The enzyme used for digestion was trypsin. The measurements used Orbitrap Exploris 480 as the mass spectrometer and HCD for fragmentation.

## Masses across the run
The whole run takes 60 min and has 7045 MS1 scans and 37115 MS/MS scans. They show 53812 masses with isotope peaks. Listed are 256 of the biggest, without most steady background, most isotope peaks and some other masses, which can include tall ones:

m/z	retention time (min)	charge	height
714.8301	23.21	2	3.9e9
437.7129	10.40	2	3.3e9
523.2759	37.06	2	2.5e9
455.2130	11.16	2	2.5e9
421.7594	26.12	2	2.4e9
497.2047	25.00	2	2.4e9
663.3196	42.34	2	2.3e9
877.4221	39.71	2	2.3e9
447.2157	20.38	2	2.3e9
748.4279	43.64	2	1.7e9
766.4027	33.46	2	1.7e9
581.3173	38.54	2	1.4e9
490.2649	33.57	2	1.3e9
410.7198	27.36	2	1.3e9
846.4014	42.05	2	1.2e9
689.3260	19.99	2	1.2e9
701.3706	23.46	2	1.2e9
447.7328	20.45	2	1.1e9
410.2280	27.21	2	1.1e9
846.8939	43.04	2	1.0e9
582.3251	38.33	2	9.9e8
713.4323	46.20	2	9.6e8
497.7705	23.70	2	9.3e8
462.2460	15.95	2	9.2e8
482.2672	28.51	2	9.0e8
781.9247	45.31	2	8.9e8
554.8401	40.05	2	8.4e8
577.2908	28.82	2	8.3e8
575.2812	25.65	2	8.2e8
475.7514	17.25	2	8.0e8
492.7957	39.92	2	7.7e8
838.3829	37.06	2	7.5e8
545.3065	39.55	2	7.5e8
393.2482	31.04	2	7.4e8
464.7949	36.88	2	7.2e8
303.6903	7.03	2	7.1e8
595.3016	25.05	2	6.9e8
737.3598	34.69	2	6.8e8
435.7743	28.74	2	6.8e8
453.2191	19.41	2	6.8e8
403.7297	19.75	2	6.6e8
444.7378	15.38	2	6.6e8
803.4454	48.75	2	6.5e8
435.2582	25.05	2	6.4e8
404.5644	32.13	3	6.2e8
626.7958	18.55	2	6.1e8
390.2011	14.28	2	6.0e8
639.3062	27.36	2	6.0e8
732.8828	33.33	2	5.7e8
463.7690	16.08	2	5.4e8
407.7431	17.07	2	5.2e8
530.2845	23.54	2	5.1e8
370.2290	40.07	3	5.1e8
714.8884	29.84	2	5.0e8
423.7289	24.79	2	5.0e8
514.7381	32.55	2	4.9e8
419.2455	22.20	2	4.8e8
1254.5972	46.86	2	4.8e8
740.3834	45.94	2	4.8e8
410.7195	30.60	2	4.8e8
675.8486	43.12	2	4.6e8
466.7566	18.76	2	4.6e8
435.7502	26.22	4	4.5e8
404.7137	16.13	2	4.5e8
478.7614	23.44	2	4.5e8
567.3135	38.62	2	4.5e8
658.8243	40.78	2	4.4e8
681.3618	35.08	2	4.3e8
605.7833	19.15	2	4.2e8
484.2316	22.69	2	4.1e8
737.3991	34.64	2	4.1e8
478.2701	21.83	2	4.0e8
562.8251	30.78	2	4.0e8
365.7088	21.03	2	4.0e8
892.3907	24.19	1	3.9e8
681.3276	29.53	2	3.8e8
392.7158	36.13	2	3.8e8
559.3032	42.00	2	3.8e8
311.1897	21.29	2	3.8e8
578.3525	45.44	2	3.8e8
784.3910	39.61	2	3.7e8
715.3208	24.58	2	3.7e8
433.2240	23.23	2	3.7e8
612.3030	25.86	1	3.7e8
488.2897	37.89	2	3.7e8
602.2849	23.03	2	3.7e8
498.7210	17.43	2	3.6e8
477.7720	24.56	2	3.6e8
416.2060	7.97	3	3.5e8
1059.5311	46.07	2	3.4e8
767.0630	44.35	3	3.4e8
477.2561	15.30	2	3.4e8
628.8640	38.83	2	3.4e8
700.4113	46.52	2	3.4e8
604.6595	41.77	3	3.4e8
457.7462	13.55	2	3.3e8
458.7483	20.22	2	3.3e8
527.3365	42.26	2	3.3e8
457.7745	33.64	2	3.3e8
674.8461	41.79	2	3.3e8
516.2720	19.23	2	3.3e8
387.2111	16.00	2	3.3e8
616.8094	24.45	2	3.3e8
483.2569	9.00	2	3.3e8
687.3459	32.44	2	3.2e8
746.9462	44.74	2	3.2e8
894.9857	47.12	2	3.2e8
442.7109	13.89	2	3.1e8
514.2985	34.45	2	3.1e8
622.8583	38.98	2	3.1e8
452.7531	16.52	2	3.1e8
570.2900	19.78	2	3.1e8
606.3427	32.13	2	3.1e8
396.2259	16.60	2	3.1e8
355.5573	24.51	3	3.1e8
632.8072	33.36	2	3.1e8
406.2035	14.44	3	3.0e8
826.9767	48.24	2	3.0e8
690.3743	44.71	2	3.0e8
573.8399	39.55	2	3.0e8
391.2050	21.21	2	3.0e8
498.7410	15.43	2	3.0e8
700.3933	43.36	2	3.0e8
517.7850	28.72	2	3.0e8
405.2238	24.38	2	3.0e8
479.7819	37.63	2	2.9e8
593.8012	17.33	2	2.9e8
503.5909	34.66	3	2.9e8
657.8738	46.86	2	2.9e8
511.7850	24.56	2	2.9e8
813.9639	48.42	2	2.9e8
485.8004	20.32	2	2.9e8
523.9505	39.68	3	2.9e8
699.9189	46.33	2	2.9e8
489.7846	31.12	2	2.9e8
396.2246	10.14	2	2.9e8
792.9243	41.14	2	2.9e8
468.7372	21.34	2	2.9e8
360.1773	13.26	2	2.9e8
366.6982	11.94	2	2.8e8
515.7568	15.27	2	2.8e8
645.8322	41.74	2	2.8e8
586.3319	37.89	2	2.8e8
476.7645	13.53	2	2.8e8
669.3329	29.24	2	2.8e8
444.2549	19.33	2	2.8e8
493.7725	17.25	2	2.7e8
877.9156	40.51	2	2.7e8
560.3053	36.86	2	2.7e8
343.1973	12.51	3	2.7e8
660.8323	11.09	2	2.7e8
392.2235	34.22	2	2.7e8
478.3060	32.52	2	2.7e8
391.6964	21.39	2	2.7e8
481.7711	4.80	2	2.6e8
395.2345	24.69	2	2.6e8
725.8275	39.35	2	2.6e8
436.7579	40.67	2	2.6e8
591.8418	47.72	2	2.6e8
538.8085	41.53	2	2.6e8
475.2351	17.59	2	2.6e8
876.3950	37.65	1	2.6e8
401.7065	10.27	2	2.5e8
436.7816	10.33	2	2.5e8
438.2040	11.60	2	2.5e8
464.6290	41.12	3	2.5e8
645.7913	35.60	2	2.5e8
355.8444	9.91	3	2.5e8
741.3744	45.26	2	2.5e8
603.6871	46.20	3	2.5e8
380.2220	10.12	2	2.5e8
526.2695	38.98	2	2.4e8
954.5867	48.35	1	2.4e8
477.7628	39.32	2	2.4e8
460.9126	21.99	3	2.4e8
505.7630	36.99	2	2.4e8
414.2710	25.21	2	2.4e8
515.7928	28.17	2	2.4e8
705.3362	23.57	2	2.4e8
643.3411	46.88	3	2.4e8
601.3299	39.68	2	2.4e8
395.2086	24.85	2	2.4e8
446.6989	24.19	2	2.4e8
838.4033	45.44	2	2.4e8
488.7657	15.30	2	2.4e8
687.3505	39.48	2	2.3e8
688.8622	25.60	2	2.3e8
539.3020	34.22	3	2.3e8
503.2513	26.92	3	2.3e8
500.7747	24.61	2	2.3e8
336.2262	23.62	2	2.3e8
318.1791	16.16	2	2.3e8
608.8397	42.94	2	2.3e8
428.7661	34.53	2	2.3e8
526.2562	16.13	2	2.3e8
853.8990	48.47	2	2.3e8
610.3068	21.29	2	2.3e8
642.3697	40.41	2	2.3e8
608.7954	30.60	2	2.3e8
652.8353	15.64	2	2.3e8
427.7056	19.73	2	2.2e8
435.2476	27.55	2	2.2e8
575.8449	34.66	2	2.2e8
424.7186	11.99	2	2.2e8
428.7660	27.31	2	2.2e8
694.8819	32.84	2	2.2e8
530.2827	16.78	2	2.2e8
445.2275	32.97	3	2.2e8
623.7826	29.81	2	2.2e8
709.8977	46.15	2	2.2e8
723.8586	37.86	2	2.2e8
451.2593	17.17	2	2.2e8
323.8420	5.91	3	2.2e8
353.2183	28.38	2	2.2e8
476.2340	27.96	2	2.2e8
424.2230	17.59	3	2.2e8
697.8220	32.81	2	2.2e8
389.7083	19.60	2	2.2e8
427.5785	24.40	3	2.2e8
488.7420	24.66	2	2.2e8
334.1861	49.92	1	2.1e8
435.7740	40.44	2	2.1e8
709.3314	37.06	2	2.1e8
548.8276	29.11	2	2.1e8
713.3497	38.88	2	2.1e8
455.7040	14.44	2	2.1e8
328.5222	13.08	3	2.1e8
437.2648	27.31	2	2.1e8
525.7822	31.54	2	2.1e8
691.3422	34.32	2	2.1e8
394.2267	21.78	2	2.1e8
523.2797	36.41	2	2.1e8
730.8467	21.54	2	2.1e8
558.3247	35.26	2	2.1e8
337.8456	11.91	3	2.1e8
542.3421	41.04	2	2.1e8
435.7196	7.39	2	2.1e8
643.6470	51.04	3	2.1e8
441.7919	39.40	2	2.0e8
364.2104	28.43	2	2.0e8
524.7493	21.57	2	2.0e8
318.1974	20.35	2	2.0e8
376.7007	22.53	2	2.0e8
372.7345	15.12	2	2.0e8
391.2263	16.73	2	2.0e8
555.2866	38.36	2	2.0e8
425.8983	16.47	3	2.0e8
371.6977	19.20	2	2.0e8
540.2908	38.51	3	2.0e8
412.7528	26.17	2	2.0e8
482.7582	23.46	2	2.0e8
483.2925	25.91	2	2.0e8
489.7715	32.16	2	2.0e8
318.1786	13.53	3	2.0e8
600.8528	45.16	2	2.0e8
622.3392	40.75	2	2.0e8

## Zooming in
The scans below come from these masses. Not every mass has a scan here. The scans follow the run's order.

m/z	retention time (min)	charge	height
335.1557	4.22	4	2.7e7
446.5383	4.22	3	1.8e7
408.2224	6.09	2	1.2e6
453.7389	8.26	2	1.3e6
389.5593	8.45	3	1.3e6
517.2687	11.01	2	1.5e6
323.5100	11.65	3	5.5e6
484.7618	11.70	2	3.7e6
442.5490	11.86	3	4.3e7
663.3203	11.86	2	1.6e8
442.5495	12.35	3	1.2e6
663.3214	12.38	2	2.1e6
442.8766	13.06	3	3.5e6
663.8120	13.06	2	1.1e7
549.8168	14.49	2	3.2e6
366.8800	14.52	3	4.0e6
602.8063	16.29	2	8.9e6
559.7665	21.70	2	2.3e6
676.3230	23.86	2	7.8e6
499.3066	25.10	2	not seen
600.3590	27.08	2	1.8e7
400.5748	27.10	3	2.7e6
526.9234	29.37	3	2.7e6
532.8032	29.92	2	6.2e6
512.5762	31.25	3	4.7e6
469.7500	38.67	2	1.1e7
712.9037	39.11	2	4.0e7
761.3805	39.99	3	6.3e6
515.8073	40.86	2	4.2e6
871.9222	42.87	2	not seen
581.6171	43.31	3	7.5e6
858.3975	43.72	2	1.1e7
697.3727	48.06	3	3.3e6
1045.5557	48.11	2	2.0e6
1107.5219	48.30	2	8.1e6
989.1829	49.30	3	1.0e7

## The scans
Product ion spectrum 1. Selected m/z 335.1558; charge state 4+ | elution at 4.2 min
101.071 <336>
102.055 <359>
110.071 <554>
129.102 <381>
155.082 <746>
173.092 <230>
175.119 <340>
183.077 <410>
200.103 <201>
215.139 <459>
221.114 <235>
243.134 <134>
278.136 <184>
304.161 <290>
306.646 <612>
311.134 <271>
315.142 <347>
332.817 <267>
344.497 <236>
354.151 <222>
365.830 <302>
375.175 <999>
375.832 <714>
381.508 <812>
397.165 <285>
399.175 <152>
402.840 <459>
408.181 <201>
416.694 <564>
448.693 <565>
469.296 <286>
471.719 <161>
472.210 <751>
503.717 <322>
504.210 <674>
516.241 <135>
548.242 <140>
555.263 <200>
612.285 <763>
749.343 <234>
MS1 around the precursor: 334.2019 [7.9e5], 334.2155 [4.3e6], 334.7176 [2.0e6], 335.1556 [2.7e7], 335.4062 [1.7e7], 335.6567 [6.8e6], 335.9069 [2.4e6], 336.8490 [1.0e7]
Proposed peptides:
- IEAQM[Oxidation]HGGGHER	0.99
Marked peaks: 101.071 imm Q, 102.055 imm E, 110.071 imm H, 175.119 y1+, 200.103 int(AQ), 215.139 a2+, 221.114 y3++, 243.134 b2+, 278.136 y5++, 304.161 y2+, 306.646 y6++, 365.830 y10+++, 375.175 y7++, 416.694 y8-CH4SO++, 448.693 y8++, 503.717 y9-H2O++, 504.210 y9-NH3++, 516.241 y10-CH4SO++, 548.242 y10++, 555.263 y5+, 612.285 y6+, 749.343 y7+

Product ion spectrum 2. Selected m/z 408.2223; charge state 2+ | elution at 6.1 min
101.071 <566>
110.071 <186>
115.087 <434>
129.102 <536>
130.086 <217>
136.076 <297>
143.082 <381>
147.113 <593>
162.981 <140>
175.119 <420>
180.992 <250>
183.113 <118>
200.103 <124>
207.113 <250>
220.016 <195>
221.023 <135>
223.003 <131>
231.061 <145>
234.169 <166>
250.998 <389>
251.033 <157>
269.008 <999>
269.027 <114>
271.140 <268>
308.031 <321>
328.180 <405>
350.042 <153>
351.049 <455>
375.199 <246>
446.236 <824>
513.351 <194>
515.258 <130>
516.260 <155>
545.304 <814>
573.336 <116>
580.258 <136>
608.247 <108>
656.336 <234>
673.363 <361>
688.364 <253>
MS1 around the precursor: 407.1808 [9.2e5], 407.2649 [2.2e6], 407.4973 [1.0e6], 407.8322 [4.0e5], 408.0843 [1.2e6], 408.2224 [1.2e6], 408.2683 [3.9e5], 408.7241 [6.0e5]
Proposed peptides:
- AAGAVVGDR	0.40
- AGAAVVGDR	0.15
- AQAQLER	0.10
Marked peaks for the leading candidate: 115.087 a2+, 143.082 b2+, 175.119 y1+, 200.103 b3+, 271.140 b4+, 328.180 y7-H2O++, 446.236 y4+, 545.304 y5+, 656.336 y7-NH3+, 673.363 y7+

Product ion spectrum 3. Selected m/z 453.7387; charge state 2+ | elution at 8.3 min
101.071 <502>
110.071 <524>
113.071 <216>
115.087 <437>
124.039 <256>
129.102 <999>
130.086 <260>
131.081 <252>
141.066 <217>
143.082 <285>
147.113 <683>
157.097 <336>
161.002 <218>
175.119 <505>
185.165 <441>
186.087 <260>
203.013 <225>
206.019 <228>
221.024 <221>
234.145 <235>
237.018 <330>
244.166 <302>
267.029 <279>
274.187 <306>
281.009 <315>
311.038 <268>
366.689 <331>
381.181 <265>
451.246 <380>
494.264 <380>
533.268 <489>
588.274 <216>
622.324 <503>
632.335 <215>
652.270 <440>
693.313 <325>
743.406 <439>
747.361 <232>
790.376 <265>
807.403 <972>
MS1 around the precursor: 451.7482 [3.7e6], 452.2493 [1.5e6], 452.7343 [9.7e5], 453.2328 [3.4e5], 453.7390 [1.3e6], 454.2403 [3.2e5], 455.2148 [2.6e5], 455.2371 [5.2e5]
Proposed peptides:
- VGQQLM[Oxidation]SK	0.99
Marked peaks: 101.071 imm Q, 129.102 a2+, 130.086 y1-NH3+, 147.113 y1+, 157.097 b2+, 234.145 y2+, 366.689 y6-H2O++, 381.181 y3+, 494.264 y4+, 622.324 y5+, 743.406 y7-CH4SO+, 790.376 y7-NH3+, 807.403 y7+

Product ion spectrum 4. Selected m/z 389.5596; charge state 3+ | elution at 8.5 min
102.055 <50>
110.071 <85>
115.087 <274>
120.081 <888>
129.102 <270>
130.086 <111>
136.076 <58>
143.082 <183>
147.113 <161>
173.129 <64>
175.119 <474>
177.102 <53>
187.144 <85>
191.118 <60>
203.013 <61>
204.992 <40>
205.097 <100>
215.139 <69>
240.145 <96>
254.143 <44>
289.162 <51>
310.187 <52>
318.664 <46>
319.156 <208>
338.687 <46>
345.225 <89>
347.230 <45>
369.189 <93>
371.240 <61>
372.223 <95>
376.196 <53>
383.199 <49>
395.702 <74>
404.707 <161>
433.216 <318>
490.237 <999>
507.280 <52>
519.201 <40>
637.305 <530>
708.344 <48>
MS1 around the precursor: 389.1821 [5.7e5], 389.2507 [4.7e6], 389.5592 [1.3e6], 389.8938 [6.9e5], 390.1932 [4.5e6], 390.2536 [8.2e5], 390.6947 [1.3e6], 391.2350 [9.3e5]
Proposed peptides:
- VRNHETAVLK	0.99
Marked peaks: 102.055 imm E, 110.071 imm H, 120.081 b2-NH3++, 129.102 y1-H2O+, 130.086 y1-NH3+, 147.113 y1+, 177.102 b3-NH3++, 254.143 b4++, 318.664 b5++, 369.189 b6++, 395.702 b7-H2O++, 404.707 b7++, 507.280 b4+

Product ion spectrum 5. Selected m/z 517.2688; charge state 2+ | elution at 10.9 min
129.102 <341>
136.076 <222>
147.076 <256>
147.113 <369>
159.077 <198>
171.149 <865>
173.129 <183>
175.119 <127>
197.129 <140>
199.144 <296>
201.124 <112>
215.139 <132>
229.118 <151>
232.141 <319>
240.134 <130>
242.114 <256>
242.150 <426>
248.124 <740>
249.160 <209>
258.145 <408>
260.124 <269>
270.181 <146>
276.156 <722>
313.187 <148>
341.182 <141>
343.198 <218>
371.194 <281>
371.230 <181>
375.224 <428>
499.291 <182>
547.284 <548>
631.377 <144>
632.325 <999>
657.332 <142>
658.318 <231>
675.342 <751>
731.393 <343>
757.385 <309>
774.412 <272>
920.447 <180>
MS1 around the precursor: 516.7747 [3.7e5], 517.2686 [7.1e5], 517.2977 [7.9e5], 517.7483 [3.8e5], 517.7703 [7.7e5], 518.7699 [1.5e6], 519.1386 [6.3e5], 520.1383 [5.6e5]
Proposed peptides:
- TGTVQTVDGR	0.99
Marked peaks: 159.077 b2+, 175.119 y1+, 232.141 y2+, 240.134 int(GTV-H2O), 242.114 b3-H2O+, 258.145 int(GTV), 260.124 b3+, 341.182 b4-H2O+, 547.284 y5+, 657.332 y6-H2O+, 658.318 y6-NH3+, 675.342 y6+, 757.385 y7-NH3+, 774.412 y7+

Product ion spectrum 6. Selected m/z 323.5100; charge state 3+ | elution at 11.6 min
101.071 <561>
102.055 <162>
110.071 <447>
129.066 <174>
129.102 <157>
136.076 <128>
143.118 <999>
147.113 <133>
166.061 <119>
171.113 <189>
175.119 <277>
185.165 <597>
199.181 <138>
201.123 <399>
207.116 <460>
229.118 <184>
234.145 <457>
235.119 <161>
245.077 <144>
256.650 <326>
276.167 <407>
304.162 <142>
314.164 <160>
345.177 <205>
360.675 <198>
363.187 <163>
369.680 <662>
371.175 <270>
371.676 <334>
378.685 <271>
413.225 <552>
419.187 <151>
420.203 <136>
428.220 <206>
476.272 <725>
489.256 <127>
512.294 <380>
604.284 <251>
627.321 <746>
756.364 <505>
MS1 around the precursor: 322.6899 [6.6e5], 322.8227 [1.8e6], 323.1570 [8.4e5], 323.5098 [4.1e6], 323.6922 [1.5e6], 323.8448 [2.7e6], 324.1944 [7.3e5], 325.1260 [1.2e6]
Proposed peptides:
- LVEDVHTR	0.99
Marked peaks: 102.055 imm E, 110.071 imm H, 175.119 y1+, 185.165 a2+, 201.123 int(VE-CO), 207.116 y3++, 229.118 int(VE), 245.077 int(ED), 256.650 y4++, 276.167 y2+, 314.164 y5++, 369.680 y6-H2O++, 378.685 y6++, 413.225 y3+, 428.220 y7++, 512.294 y4+, 627.321 y5+, 756.364 y6+

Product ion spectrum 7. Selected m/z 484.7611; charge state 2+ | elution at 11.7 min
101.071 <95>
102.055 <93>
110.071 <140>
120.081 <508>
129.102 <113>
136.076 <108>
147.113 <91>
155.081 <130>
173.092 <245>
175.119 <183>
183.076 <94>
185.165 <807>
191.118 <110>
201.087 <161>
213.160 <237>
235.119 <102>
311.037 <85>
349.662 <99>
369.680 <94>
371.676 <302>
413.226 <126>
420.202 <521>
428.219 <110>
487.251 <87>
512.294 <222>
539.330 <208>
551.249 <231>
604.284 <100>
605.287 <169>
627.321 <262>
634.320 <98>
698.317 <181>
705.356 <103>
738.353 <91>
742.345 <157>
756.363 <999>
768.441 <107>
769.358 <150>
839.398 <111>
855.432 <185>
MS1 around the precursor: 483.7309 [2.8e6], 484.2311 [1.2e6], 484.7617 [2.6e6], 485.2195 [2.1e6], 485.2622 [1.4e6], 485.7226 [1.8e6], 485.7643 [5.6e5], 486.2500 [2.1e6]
The same neutral mass as scan 6, at another charge and at about the same time. The peaks in common include scan 6's y1+, y3+, y4+, y5+, y6+ and y7++.
Proposed peptides:
- LVEDVHTR	0.99
Marked peaks: 102.055 imm E, 110.071 imm H, 175.119 y1+, 185.165 a2+, 213.160 b2+, 369.680 y6-H2O++, 413.226 y3+, 428.219 y7++, 512.294 y4+, 627.321 y5+, 738.353 y6-H2O+, 756.363 y6+, 855.432 y7+

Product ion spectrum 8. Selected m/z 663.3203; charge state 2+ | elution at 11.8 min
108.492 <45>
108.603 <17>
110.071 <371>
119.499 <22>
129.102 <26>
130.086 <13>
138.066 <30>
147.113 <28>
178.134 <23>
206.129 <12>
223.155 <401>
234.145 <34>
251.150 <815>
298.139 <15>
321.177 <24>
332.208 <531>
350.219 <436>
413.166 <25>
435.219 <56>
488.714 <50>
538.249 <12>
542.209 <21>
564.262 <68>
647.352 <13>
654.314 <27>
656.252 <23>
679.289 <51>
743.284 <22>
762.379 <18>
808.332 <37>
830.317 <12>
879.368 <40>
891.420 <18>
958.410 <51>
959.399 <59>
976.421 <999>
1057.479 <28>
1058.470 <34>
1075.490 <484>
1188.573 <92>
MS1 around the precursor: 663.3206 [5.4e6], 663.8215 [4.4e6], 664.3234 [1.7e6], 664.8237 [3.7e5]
Proposed peptides:
- HLVPAEDENSSK	0.99
Marked peaks: 110.071 imm H, 129.102 y1-H2O+, 130.086 y1-NH3+, 147.113 y1+, 223.155 a2+, 234.145 y2+, 251.150 b2+, 298.139 int(PAE), 321.177 y3+, 332.208 b3-H2O+, 350.219 b3+, 413.166 int(PAED), 435.219 y4+, 488.714 y9++, 538.249 y10++, 542.209 int(PAEDE), 564.262 y5+, 647.352 b6+, 654.314 precursor-H2O++, 656.252 int(PAEDEN), 679.289 y6+, 762.379 b7+, 808.332 y7+, 879.368 y8+, 891.420 b8+, 958.410 y9-H2O+, 959.399 y9-NH3+, 976.421 y9+, 1057.479 y10-H2O+, 1058.470 y10-NH3+, 1075.490 y10+, 1188.573 y11+

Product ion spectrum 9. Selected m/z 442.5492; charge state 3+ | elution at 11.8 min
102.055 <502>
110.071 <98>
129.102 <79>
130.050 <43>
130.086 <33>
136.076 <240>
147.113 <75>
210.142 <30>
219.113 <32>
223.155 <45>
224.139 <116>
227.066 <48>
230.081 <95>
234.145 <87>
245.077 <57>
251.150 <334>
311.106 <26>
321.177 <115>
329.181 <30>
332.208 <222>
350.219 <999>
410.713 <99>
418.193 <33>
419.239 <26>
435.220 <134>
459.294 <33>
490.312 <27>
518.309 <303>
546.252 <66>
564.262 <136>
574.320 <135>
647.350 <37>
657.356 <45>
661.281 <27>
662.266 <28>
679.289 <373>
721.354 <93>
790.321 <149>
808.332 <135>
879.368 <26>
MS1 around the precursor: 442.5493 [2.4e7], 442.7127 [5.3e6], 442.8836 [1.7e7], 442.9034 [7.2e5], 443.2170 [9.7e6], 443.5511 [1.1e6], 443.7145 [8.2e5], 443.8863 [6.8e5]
The same neutral mass as scan 8, at another charge and at about the same time. Shared peaks include scan 8's y1+, y2+, y3+, y4+, y5+, y6+, y7+ and y8+.
Proposed peptides:
- HLVPAEDENSSK	0.99
Marked peaks: 102.055 imm E, 110.071 imm H, 129.102 y1-H2O+, 130.086 y1-NH3+, 147.113 y1+, 223.155 a2+, 224.139 b4++, 227.066 int(ED-H2O), 234.145 y2+, 245.077 int(ED), 251.150 b2+, 321.177 y3+, 332.208 b3-H2O+, 350.219 b3+, 418.193 y4-NH3+, 435.220 y4+, 490.312 a5+, 518.309 b5+, 546.252 y5-H2O+, 564.262 y5+, 647.350 b6+, 661.281 y6-H2O+, 662.266 y6-NH3+, 679.289 y6+, 790.321 y7-H2O+, 808.332 y7+, 879.368 y8+

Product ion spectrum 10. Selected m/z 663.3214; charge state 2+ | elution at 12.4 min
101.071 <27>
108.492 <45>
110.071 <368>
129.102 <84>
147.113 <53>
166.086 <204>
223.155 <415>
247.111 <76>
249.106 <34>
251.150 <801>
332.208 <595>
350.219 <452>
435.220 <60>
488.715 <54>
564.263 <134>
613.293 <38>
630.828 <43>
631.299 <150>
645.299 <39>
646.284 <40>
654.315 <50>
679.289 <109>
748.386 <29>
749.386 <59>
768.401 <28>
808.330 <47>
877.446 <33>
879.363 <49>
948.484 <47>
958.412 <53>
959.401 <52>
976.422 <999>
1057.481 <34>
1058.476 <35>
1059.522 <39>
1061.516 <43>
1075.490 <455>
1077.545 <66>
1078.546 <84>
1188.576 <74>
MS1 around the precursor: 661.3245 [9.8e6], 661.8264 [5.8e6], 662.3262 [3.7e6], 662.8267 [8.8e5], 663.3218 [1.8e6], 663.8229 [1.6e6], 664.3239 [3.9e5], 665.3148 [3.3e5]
The same precursor as scan 8. Recurring here: that scan's y5+, y6+, y7+, y8+, y9+, y9++, y10+ and y11+.
Proposed peptides:
- HLVPAEDENSSK	0.99
Marked peaks: 110.071 imm H, 129.102 y1-H2O+, 147.113 y1+, 223.155 a2+, 251.150 b2+, 332.208 b3-H2O+, 350.219 b3+, 435.220 y4+, 488.715 y9++, 564.263 y5+, 654.315 precursor-H2O++, 679.289 y6+, 808.330 y7+, 879.363 y8+, 958.412 y9-H2O+, 959.401 y9-NH3+, 976.422 y9+, 1057.481 y10-H2O+, 1058.476 y10-H2O+ M+1, 1075.490 y10+, 1188.576 y11+

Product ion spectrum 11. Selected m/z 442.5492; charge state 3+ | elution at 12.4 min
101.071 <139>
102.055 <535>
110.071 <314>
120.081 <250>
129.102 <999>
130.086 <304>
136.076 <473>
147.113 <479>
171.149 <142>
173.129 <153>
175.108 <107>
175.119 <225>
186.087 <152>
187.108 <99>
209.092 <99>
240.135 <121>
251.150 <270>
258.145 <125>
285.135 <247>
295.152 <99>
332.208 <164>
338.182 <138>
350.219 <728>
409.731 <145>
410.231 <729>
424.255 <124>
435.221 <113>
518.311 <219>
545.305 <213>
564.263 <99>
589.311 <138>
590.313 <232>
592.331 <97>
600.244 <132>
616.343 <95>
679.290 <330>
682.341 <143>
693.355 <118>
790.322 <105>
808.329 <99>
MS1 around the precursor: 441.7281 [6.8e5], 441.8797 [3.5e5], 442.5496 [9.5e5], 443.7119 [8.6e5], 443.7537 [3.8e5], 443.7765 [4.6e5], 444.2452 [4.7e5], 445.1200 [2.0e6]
The same precursor as scan 9. Recurring here: scan 9's b2+, b3+, b5+, y1+, y4+, y5+, y6+ and y7+.
Proposed peptides:
- HLVPAEDENSSK	0.99
Marked peaks: 102.055 imm E, 110.071 imm H, 129.102 y1-H2O+, 130.086 y1-NH3+, 147.113 y1+, 251.150 b2+, 332.208 b3-H2O+, 350.219 b3+, 435.221 y4+, 518.311 b5+, 564.263 y5+, 679.290 y6+, 790.322 y7-H2O+, 808.329 y7+

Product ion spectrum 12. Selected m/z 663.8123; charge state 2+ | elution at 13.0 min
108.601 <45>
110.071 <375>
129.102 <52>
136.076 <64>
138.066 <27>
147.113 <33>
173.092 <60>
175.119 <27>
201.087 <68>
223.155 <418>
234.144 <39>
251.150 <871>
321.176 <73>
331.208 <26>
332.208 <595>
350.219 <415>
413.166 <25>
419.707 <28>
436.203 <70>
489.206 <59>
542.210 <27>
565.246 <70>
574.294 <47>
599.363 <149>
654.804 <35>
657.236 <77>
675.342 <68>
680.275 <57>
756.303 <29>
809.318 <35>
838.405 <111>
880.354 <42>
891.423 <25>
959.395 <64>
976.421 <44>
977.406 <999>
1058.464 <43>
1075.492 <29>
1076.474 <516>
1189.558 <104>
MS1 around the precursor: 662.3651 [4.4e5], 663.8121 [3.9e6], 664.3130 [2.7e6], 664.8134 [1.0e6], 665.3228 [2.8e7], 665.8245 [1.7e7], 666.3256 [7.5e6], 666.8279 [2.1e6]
Relative to scan 10, this peptide measures about 0.98 Da heavier. The peaks in common include scan 10's b2+, b3+ and y1+. Moved by the same mass: that scan's y4+ to 436.203, y5+ to 565.246, y6+ to 680.275, y7+ to 809.318, y8+ to 880.354.
Proposed peptides:
- HLVPAEDEN[Deamidated]SSK	0.99
Marked peaks: 110.071 imm H, 129.102 y1-H2O+, 147.113 y1+, 173.092 int(AE-CO), 201.087 int(AE), 223.155 a2+, 234.144 y2+, 251.150 b2+, 321.176 y3+, 332.208 b3-H2O+, 350.219 b3+, 413.166 int(PAED), 436.203 y4+, 489.206 y9++, 542.210 int(PAEDE), 565.246 y5+, 654.804 precursor-H2O++, 657.236 int(PAEDEN[Deamidated]), 680.275 y6+, 809.318 y7+, 880.354 y8+, 891.423 b8+, 959.395 y9-H2O+, 977.406 y9+, 1058.464 y10-H2O+, 1076.474 y10+, 1189.558 y11+

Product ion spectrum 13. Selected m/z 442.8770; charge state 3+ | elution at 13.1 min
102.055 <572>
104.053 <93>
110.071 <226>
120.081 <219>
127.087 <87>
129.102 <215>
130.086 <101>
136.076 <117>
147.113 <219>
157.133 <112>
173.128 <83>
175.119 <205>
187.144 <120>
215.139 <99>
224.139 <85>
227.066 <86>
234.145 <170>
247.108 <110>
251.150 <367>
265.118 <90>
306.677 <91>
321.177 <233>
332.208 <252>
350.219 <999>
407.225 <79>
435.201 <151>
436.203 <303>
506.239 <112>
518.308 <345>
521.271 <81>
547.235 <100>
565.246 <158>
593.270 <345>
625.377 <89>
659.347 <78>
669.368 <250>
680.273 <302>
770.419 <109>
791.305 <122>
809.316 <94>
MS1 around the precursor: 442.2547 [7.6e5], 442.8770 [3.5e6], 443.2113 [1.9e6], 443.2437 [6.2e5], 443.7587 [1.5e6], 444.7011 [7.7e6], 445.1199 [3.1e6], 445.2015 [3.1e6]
The same neutral mass as scan 12, in a different charge state and at about the same time. Shared peaks include scan 12's b3+, y1+, y2+, y3+, y4+, y5+, y6+ and y7+.
Proposed peptides:
- HLVPAEDEN[Deamidated]SSK	0.99
Marked peaks: 102.055 imm E, 110.071 imm H, 129.102 y1-H2O+, 130.086 y1-NH3+, 147.113 y1+, 224.139 b4++, 234.145 y2+, 251.150 b2+, 321.177 y3+, 332.208 b3-H2O+, 350.219 b3+, 436.203 y4+, 518.308 b5+, 565.246 y5+, 680.273 y6+, 791.305 y7-H2O+, 809.316 y7+

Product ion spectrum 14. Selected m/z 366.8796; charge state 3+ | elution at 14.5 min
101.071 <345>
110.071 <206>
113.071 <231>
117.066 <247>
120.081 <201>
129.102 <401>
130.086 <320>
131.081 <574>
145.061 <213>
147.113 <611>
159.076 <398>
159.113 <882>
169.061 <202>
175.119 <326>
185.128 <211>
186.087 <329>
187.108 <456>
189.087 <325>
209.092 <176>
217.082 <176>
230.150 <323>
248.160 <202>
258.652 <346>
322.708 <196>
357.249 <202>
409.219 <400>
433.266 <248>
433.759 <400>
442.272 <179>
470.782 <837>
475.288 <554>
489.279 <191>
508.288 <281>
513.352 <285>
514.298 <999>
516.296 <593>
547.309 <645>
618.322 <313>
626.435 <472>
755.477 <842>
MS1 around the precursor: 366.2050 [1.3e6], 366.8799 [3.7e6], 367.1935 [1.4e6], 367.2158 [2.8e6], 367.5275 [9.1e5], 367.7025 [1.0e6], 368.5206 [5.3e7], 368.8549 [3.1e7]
Proposed peptides:
- ASGQEIRPLK	0.99
Marked peaks: 101.071 imm Q, 117.066 int(SG-CO), 129.102 y1-H2O+, 130.086 y1-NH3+, 131.081 a2+, 145.061 int(SG), 147.113 y1+, 159.076 b2+, 186.087 int(GQ), 357.249 y3+, 433.266 y7-H2O++, 433.759 y7-NH3++, 442.272 y7++, 470.782 y8++, 513.352 y4+, 514.298 y9++, 626.435 y5+, 755.477 y6+

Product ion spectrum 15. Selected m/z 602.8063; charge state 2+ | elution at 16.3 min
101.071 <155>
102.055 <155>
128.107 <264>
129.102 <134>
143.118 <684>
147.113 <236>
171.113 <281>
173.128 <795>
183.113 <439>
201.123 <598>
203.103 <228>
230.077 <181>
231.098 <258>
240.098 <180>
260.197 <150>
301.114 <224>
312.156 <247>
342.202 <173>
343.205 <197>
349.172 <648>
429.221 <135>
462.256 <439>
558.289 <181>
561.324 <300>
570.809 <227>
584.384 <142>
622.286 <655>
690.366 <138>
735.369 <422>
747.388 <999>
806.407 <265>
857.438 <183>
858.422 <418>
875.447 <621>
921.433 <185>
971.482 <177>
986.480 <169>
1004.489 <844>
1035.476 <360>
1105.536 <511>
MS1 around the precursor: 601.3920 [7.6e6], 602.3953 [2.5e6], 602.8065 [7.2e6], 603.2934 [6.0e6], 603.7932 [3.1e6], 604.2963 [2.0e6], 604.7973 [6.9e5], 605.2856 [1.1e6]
Proposed peptides:
- VTEQGEVISDK	0.99
Marked peaks: 101.071 imm Q, 102.055 imm E, 129.102 y1-H2O+, 147.113 y1+, 173.128 a2+, 183.113 b2-H2O+, 201.123 b2+, 203.103 int(TE-CO), 231.098 int(TE), 312.156 b3-H2O+, 342.202 int(EVI), 349.172 y3+, 429.221 y8-H2O++, 462.256 y4+, 561.324 y5+, 690.366 y6+, 747.388 y7+, 857.438 y8-H2O+, 858.422 y8-NH3+, 875.447 y8+, 986.480 y9-H2O+, 1004.489 y9+, 1105.536 y10+
Apparently also in the isolation window: AVNDAIAEM[Oxidation]QK (2+), giving 171.113 b2+, 622.286 y5+, 735.369 y6+, 806.407 y7+, 921.433 y8+, 1035.476 y9+

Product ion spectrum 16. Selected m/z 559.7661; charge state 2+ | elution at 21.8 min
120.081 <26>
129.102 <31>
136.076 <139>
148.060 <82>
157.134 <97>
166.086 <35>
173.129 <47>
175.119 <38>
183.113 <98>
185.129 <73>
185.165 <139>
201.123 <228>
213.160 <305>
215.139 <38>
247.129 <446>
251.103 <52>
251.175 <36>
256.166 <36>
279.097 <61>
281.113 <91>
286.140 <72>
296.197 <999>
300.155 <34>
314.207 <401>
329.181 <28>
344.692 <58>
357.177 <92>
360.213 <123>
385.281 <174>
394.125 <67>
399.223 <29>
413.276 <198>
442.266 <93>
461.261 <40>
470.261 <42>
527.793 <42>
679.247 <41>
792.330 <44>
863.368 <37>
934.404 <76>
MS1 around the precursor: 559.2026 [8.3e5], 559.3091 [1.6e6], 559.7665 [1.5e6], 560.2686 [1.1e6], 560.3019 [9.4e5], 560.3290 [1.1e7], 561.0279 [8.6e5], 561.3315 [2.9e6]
Proposed peptides:
- AIAALDC[Carbamidomethyl]NDR	0.90
Marked peaks: 157.134 a2+, 175.119 y1+, 185.129 b2+, 256.166 b3+, 679.247 y5+, 792.330 y6+, 863.368 y7+, 934.404 y8+

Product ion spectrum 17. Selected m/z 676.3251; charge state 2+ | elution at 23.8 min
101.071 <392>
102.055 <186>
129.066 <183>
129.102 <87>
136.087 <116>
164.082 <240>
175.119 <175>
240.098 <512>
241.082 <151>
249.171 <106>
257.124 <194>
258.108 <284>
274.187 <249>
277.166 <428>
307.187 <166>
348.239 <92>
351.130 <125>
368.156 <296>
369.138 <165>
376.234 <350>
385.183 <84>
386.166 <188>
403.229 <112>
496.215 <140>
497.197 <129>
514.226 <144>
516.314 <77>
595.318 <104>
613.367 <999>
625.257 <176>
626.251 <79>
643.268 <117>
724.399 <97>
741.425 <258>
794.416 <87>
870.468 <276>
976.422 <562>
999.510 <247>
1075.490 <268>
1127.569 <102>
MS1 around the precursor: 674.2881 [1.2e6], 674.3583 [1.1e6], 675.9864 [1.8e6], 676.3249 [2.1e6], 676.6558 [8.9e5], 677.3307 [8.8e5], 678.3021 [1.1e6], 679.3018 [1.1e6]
Proposed peptides:
- [Delta:H(2)C(2)]-HLVPAEDENSSK	0.40
Marked peaks: 102.055 imm E, 129.102 y1-H2O+, 136.087 a1+, 164.082 b1+, 249.171 a2+, 277.166 b2+, 348.239 a3+, 376.234 b3+, 976.422 y9+, 1075.490 y10+

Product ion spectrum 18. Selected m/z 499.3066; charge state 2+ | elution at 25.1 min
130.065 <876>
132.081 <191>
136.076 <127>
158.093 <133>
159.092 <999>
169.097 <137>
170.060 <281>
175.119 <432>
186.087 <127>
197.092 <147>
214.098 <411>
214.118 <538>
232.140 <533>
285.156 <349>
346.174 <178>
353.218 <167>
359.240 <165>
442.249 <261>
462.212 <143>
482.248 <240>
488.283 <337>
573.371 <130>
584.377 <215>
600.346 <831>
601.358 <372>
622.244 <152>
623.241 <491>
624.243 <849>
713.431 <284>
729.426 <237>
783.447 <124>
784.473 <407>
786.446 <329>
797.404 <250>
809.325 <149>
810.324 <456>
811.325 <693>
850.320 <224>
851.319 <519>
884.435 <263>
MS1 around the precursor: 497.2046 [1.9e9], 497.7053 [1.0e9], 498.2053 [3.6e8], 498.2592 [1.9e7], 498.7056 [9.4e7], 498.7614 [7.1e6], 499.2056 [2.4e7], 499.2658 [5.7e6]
Proposed peptides:
- VNSIAPAVVK	0.60
Marked peaks: 197.092 b2-NH3+, 214.118 b2+, 584.377 y6+

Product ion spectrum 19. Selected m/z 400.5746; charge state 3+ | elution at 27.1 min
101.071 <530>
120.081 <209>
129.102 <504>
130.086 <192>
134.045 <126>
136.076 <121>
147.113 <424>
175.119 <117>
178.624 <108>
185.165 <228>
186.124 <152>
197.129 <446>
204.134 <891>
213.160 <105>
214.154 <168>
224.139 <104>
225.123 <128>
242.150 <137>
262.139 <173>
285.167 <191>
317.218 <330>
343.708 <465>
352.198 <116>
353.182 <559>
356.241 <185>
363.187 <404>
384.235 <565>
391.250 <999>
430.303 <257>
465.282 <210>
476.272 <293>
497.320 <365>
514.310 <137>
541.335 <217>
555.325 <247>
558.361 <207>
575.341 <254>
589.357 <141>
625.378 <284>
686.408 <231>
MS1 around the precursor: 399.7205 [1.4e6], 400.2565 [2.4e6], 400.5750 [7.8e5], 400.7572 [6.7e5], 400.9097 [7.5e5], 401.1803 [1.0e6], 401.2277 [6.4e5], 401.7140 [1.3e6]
Proposed peptides:
- RQVLQVITDK	0.99
Marked peaks: 101.071 imm Q, 129.102 y1-H2O+, 130.086 y1-NH3+, 147.113 y1+, 262.139 y2+, 285.167 b2+, 356.241 a3+, 363.187 y3+, 384.235 b3+, 476.272 y4+, 497.320 b4+, 575.341 y5+, 625.378 b5+

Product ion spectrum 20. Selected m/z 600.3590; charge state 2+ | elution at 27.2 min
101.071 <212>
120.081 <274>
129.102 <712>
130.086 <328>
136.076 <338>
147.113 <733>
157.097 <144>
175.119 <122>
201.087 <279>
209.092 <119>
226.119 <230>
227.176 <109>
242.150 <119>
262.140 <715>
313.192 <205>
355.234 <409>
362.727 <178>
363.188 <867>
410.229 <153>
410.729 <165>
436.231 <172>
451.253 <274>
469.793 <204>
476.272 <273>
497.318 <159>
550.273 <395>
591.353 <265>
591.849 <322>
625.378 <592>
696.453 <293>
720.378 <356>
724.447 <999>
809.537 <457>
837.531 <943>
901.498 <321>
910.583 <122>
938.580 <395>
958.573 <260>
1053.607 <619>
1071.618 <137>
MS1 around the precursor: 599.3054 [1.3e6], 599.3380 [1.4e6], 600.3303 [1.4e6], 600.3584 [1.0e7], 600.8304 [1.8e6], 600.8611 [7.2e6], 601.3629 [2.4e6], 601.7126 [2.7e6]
The same neutral mass as scan 19, at another charge and at about the same time. Shared peaks include scan 19's b4+, b5+, y1+, y2+, y3+ and y4+.
Proposed peptides:
- RQVLQVITDK	0.99
Marked peaks: 101.071 imm Q, 129.102 y1-H2O+, 130.086 y1-NH3+, 147.113 y1+, 242.150 int(LQ), 262.140 y2+, 313.192 b5++, 362.727 b6++, 363.188 y3+, 469.793 b8++, 476.272 y4+, 497.318 b4+, 591.353 precursor-H2O++, 591.849 precursor-NH3++, 625.378 b5+, 696.453 a6+, 724.447 b6+, 809.537 a7+, 837.531 b7+, 910.583 a8+, 938.580 b8+, 1053.607 b9+

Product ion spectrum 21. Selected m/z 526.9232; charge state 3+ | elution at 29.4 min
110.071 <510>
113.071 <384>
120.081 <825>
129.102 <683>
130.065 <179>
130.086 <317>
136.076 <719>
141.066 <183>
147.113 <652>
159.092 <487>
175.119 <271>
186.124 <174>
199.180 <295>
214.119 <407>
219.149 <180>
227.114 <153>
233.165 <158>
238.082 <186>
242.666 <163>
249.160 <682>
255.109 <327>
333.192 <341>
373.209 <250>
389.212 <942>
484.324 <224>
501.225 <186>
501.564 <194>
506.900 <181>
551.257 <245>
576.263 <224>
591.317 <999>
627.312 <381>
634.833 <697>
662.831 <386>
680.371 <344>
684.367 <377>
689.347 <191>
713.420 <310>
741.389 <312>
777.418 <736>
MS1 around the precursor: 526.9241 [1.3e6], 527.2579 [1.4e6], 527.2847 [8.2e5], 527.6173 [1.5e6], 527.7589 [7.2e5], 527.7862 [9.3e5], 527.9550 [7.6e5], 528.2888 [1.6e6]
Proposed peptides:
- [Delta:H(2)C(2)]-NNAGGHANHSLFWK	0.35
Marked peaks: 110.071 imm H, 113.071 a1+, 120.081 imm F, 129.102 y1-H2O+, 130.086 y1-NH3+, 141.066 b1+, 147.113 y1+, 159.092 imm W, 227.114 a2+, 238.082 b2-NH3+, 255.109 b2+, 333.192 y2+, 627.312 y11++, 662.831 y12++, 680.371 y5+

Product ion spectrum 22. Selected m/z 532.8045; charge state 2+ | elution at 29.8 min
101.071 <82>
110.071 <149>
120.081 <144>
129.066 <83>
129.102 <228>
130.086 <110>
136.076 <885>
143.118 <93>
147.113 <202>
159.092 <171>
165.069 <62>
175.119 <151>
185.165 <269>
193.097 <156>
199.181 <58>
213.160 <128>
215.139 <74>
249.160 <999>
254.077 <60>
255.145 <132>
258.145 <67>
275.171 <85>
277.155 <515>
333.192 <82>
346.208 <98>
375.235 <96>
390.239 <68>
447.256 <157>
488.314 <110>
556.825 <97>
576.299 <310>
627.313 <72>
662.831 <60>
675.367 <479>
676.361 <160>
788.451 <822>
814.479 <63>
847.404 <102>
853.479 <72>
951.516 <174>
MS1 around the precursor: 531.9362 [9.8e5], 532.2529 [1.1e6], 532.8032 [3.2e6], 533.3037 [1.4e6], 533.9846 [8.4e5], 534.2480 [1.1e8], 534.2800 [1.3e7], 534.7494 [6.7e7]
Proposed peptides:
- LYLVETAQK	0.99
Marked peaks: 101.071 imm Q, 129.102 y1-H2O+, 130.086 y1-NH3+, 136.076 imm Y, 147.113 y1+, 185.165 int(LV-CO), 213.160 int(LV), 249.160 a2+, 258.145 y2-NH3+, 275.171 y2+, 277.155 b2+, 346.208 y3+, 390.239 b3+, 447.256 y4+, 576.299 y5+, 675.367 y6+, 788.451 y7+, 951.516 y8+

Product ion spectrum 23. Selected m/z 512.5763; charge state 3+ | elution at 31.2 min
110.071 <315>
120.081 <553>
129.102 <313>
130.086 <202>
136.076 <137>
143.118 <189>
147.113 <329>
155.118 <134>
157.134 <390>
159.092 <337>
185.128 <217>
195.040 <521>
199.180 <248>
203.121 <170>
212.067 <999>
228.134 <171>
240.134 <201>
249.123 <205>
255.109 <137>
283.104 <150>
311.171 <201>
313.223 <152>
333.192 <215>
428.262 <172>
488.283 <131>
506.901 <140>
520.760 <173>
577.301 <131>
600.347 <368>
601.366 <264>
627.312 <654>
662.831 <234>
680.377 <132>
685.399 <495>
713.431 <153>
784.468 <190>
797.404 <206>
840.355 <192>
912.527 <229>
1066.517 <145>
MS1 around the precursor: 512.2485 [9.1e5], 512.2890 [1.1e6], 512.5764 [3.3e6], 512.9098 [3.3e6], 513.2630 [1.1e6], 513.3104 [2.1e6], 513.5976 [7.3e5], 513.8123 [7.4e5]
Proposed peptides:
- N[Ammonia-loss]NAGGHANHSLFWK	0.20
- NN[Ammonia-loss]AGGHANHSLFWK	0.20
Localization is not certain.
Marked peaks for the leading candidate: 110.071 imm H, 120.081 imm F, 129.102 y1-H2O+, 130.086 y1-NH3+, 147.113 y1+, 159.092 imm W, 195.040 b2-NH3+, 212.067 b2+, 255.109 a3+, 283.104 b3+, 333.192 y2+, 506.901 precursor-NH3+++, 627.312 y11++, 662.831 y12++, 680.377 y5+

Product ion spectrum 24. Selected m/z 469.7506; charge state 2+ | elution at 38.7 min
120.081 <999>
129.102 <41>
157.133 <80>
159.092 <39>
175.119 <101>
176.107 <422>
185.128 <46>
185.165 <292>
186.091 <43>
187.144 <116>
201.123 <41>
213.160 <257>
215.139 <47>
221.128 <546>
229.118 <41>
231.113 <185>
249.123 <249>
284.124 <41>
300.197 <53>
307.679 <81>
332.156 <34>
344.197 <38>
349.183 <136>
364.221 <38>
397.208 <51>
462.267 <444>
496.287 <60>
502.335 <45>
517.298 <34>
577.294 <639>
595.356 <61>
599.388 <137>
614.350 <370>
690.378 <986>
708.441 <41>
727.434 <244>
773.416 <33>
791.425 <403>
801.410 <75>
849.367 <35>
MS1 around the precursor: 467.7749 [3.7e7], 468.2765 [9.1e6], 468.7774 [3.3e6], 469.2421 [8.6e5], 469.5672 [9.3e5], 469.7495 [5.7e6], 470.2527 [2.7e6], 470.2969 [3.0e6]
Proposed peptides:
- FTLDLSSR	0.99
Marked peaks: 120.081 imm F, 175.119 y1+, 187.144 int(TL-CO), 201.123 int(LS), 215.139 int(TL), 221.128 a2+, 229.118 int(LD), 231.113 b2-H2O+, 249.123 b2+, 332.156 y3-NH3+, 344.197 b3-H2O+, 349.183 y3+, 462.267 y4+, 577.294 y5+, 690.378 y6+, 773.416 y7-H2O+, 791.425 y7+

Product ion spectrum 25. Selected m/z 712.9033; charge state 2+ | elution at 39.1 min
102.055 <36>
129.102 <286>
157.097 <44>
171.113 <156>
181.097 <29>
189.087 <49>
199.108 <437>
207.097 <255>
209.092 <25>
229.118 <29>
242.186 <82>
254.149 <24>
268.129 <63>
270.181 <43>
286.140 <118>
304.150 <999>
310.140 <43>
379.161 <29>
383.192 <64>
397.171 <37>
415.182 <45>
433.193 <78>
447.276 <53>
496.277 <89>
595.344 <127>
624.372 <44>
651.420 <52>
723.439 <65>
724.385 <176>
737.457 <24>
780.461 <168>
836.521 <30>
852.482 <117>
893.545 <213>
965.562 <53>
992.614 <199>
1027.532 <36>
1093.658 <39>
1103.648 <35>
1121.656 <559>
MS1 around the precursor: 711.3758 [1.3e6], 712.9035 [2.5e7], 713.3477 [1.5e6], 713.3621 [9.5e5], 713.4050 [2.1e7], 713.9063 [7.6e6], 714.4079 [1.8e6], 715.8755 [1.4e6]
Proposed peptides:
- GVLKPGVELVEPTS	0.99
Marked peaks: 102.055 imm E, 129.102 a2+, 157.097 b2+, 171.113 int(PT-CO), 181.097 int(PT-H2O), 189.087 y2-H2O+, 199.108 int(PT), 207.097 y2+, 229.118 int(VE), 242.186 a3+, 254.149 int(PGV), 270.181 b3+, 286.140 y3-H2O+, 304.150 y3+, 383.192 int(PGVE), 415.182 y4-H2O+, 433.193 y4+, 447.276 b9++, 496.277 int(PGVEL), 595.344 int(PGVELV), 651.420 b7+, 780.461 b8+, 893.545 b9+, 992.614 b10+, 1027.532 y10+, 1093.658 a11+, 1103.648 b11-H2O+, 1121.656 b11+

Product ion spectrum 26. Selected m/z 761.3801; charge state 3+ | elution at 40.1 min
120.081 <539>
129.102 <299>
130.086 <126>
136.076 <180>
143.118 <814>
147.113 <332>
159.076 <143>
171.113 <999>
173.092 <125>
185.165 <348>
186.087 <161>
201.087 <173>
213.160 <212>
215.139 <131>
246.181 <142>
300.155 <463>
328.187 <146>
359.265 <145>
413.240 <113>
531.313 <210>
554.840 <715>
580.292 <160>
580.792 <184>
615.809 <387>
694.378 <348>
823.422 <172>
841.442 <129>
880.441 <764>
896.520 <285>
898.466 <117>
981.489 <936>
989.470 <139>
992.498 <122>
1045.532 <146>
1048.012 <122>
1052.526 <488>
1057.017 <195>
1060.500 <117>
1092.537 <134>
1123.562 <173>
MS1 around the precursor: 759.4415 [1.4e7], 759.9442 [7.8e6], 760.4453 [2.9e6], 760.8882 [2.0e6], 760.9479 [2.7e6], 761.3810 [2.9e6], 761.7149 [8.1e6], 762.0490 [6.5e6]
Proposed peptides:
- VAELDKGQGFNAATGEYGDLVK	0.99
Marked peaks: 120.081 imm F, 129.102 y1-H2O+, 130.086 y1-NH3+, 136.076 imm Y, 143.118 a2+, 147.113 y1+, 159.076 int(TG), 171.113 b2+, 173.092 int(AT), 185.165 int(LV-CO), 186.087 int(GQ), 201.087 int(AE), 213.160 int(LV), 246.181 y2+, 300.155 b3+, 328.187 int(DLV), 359.265 y3+, 413.240 b4+, 531.313 y5+, 580.292 b11++, 580.792 b11++ M+1, 615.809 b12++, 694.378 y6+, 823.422 y7+, 841.442 b8+, 880.441 y8+, 898.466 b9+, 981.489 y9+, 1045.532 b10+, 1048.012 y20-NH3++, 1052.526 y10+, 1123.562 y11+

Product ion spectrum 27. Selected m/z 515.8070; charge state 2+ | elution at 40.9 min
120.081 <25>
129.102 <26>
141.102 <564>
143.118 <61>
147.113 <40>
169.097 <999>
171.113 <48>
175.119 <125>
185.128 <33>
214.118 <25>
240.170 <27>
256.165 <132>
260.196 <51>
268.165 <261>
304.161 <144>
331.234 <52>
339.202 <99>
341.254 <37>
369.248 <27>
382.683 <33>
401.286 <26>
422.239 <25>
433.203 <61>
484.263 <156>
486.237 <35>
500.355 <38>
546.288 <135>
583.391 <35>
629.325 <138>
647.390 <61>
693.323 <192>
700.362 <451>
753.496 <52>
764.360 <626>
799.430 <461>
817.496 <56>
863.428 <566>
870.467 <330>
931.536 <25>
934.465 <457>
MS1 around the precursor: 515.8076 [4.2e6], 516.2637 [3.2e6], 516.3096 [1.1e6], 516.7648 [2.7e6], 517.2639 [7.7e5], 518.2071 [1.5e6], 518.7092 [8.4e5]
Proposed peptides:
- VNGLM[Oxidation]VILR	0.90
Marked peaks: 175.119 y1+, 214.118 b2+, 401.286 y3+, 500.355 y4+, 583.391 y5-CH4SO+, 647.390 y5+, 753.496 y7-CH4SO+, 817.496 y7+, 931.536 y8+

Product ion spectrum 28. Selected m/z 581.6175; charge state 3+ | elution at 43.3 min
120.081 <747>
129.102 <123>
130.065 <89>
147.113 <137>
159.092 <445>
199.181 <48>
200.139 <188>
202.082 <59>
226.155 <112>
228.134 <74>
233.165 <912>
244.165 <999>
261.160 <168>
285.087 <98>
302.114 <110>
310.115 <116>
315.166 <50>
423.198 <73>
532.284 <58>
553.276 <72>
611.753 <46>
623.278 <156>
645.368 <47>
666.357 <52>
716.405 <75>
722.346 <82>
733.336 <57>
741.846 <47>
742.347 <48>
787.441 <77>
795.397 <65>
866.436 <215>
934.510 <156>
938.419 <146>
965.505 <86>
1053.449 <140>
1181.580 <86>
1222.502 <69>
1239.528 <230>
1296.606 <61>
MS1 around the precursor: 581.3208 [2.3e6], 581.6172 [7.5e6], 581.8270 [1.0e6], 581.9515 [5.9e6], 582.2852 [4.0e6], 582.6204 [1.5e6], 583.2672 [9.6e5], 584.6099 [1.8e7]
Proposed peptides:
- FIWDSEVAEIHGDPK	0.99
Marked peaks: 120.081 imm F, 129.102 y1-H2O+, 147.113 y1+, 159.092 imm W, 226.155 y2-H2O+, 233.165 a2+, 244.165 y2+, 261.160 b2+, 302.114 int(WD), 310.115 int(HGD), 423.198 int(IHGD), 553.276 y5+, 666.357 y6+, 733.336 y13-NH3++, 741.846 y13++, 742.347 y13++ M+1, 795.397 y7+, 866.436 y8+, 965.505 y9+, 1181.580 y11+, 1296.606 y12+

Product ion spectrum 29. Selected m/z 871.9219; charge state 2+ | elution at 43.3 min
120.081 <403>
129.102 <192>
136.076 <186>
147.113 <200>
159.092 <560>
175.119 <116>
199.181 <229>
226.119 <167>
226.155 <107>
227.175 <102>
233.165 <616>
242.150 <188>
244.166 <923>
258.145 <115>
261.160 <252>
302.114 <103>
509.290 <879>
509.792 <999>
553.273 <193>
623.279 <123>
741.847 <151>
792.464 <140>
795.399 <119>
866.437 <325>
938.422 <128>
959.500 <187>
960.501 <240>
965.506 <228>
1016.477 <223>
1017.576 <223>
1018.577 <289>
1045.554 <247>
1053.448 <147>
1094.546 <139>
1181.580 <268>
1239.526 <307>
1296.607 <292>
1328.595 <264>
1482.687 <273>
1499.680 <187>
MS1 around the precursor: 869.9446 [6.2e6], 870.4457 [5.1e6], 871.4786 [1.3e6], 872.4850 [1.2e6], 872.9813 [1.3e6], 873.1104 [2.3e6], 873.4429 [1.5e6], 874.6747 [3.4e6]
Same neutral mass as scan 28, in a different charge state and at about the same time. Recurring here: that scan's y2+, y5+, y7+, y8+, y9+, y11+, y12+ and y13++.
Proposed peptides:
- FIWDSEVAEIHGDPK	0.99
Marked peaks: 120.081 imm F, 129.102 y1-H2O+, 147.113 y1+, 159.092 imm W, 226.155 y2-H2O+, 233.165 a2+, 244.166 y2+, 261.160 b2+, 302.114 int(WD), 553.273 y5+, 741.847 y13++, 795.399 y7+, 866.437 y8+, 965.506 y9+, 1094.546 y10+, 1181.580 y11+, 1296.607 y12+, 1482.687 y13+, 1499.680 b13+

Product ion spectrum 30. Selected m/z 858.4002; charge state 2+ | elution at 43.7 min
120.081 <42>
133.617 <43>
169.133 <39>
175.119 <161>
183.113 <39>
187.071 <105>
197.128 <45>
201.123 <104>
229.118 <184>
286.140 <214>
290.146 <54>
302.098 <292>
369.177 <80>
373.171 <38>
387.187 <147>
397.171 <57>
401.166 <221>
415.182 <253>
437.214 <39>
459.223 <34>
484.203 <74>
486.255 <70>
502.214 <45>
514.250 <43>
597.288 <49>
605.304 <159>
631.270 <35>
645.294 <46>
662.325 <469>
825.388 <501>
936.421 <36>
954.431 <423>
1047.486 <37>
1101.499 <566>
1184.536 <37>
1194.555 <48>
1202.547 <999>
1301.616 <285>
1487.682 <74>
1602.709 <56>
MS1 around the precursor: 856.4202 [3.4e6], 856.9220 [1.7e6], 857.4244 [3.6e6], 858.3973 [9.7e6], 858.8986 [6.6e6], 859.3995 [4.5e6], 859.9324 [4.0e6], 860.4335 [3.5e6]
Proposed peptides:
- IDGEVTFEYGPAFDR	0.99
Marked peaks: 120.081 imm F, 175.119 y1+, 187.071 int(GE), 201.123 a2+, 229.118 b2+, 286.140 b3+, 290.146 y2+, 302.098 int(DGE), 387.187 a4+, 397.171 b4-H2O+, 401.166 int(DGEV), 415.182 b4+, 437.214 y3+, 486.255 a5+, 514.250 b5+, 597.288 b6-H2O+, 605.304 y5+, 645.294 y6-NH3+, 662.325 y6+, 825.388 y7+, 936.421 y8-H2O+, 954.431 y8+, 1101.499 y9+, 1184.536 y10-H2O+, 1202.547 y10+, 1301.616 y11+, 1487.682 y13+, 1602.709 y14+

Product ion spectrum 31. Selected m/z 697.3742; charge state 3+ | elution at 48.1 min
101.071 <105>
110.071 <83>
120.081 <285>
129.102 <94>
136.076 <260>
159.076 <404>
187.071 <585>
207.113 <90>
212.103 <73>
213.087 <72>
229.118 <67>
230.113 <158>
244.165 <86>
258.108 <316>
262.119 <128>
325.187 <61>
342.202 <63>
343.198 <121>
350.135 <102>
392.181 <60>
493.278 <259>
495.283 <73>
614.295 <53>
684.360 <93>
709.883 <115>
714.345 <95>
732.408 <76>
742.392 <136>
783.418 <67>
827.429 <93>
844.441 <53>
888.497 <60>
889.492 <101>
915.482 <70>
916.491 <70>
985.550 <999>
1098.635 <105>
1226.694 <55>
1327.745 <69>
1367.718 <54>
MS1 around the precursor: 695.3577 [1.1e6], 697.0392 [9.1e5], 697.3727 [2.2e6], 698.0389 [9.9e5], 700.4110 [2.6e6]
Proposed peptides:
- DAAYDLLTQIPGVTC[Carbamidomethyl]VKPK selected as M+1	0.99
Marked peaks: 101.071 imm Q, 129.102 y1-H2O+, 136.076 imm Y, 159.076 a2+, 187.071 b2+, 229.118 int(DL), 230.113 a3+, 244.165 y2+, 258.108 b3+, 325.187 int(LTQ-H2O), 342.202 int(DLL), 343.198 int(LTQ), 350.135 int(AYD), 392.181 int(YDL), 493.278 y9++, 614.295 int(PGVTC[Carbamidomethyl]V), 732.408 y6+, 888.497 y8+, 985.550 y9+, 1098.635 y10+, 1226.694 y11+, 1327.745 y12+

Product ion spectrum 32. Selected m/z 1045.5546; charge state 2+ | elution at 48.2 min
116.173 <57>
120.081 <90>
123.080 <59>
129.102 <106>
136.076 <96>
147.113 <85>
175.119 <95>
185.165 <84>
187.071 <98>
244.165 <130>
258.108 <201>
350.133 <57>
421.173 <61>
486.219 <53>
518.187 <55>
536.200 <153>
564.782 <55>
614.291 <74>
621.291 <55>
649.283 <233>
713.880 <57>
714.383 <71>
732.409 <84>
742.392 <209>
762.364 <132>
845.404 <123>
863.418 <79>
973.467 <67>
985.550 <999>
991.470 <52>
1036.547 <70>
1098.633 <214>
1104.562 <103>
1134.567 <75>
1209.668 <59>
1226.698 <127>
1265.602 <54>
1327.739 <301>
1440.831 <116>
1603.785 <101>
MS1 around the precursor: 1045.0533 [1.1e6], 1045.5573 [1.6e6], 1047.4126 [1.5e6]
Proposed peptides:
- DAAYDLLTQIPGVTC[Carbamidomethyl]VKPK selected as M+1	0.99
Marked peaks: 129.102 y1-H2O+, 136.076 imm Y, 147.113 y1+, 187.071 b2+, 244.165 y2+, 258.108 b3+, 350.133 int(AYD), 421.173 b4+, 518.187 b5-H2O+, 536.200 b5+, 621.291 a6+, 649.283 b6+, 732.409 y6+, 762.364 b7+, 845.404 b8-H2O+, 863.418 b8+, 973.467 b9-H2O+, 985.550 y9+, 991.470 b9+, 1036.547 precursor-NH3++, 1098.633 y10+, 1104.562 b10+, 1209.668 y11-NH3+, 1226.698 y11+, 1327.739 y12+, 1440.831 y13+

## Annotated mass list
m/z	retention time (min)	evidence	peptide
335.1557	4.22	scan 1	IEAQM[Oxidation]HGGGHER
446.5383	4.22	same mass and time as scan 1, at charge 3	IEAQM[Oxidation]HGGGHER
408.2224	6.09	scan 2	AAGAVVGDR (only a guess)
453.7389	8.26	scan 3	VGQQLM[Oxidation]SK
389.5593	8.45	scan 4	VRNHETAVLK
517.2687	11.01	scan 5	TGTVQTVDGR
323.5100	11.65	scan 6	LVEDVHTR
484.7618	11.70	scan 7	LVEDVHTR
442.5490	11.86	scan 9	HLVPAEDENSSK
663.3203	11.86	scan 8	HLVPAEDENSSK
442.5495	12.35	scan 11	HLVPAEDENSSK
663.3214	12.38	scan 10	HLVPAEDENSSK
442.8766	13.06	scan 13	HLVPAEDEN[Deamidated]SSK
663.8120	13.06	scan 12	HLVPAEDEN[Deamidated]SSK
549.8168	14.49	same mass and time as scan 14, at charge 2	ASGQEIRPLK
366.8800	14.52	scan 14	ASGQEIRPLK
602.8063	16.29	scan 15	VTEQGEVISDK
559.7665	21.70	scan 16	AIAALDC[Carbamidomethyl]NDR
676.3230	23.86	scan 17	[Delta:H(2)C(2)]-HLVPAEDENSSK (only a guess)
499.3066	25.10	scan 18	VNSIAPAVVK (uncertain)
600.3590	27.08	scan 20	RQVLQVITDK
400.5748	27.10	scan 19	RQVLQVITDK
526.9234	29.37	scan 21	[Delta:H(2)C(2)]-NNAGGHANHSLFWK (only a guess)
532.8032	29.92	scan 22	LYLVETAQK
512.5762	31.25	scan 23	N[Ammonia-loss]NAGGHANHSLFWK (only a guess)
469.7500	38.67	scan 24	FTLDLSSR
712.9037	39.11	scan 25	GVLKPGVELVEPTS
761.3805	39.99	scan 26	VAELDKGQGFNAATGEYGDLVK
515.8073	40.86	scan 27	VNGLM[Oxidation]VILR
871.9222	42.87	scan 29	FIWDSEVAEIHGDPK
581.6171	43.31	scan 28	FIWDSEVAEIHGDPK
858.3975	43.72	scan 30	IDGEVTFEYGPAFDR
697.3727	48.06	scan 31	DAAYDLLTQIPGVTC[Carbamidomethyl]VKPK selected as M+1
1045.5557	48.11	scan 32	DAAYDLLTQIPGVTC[Carbamidomethyl]VKPK selected as M+1
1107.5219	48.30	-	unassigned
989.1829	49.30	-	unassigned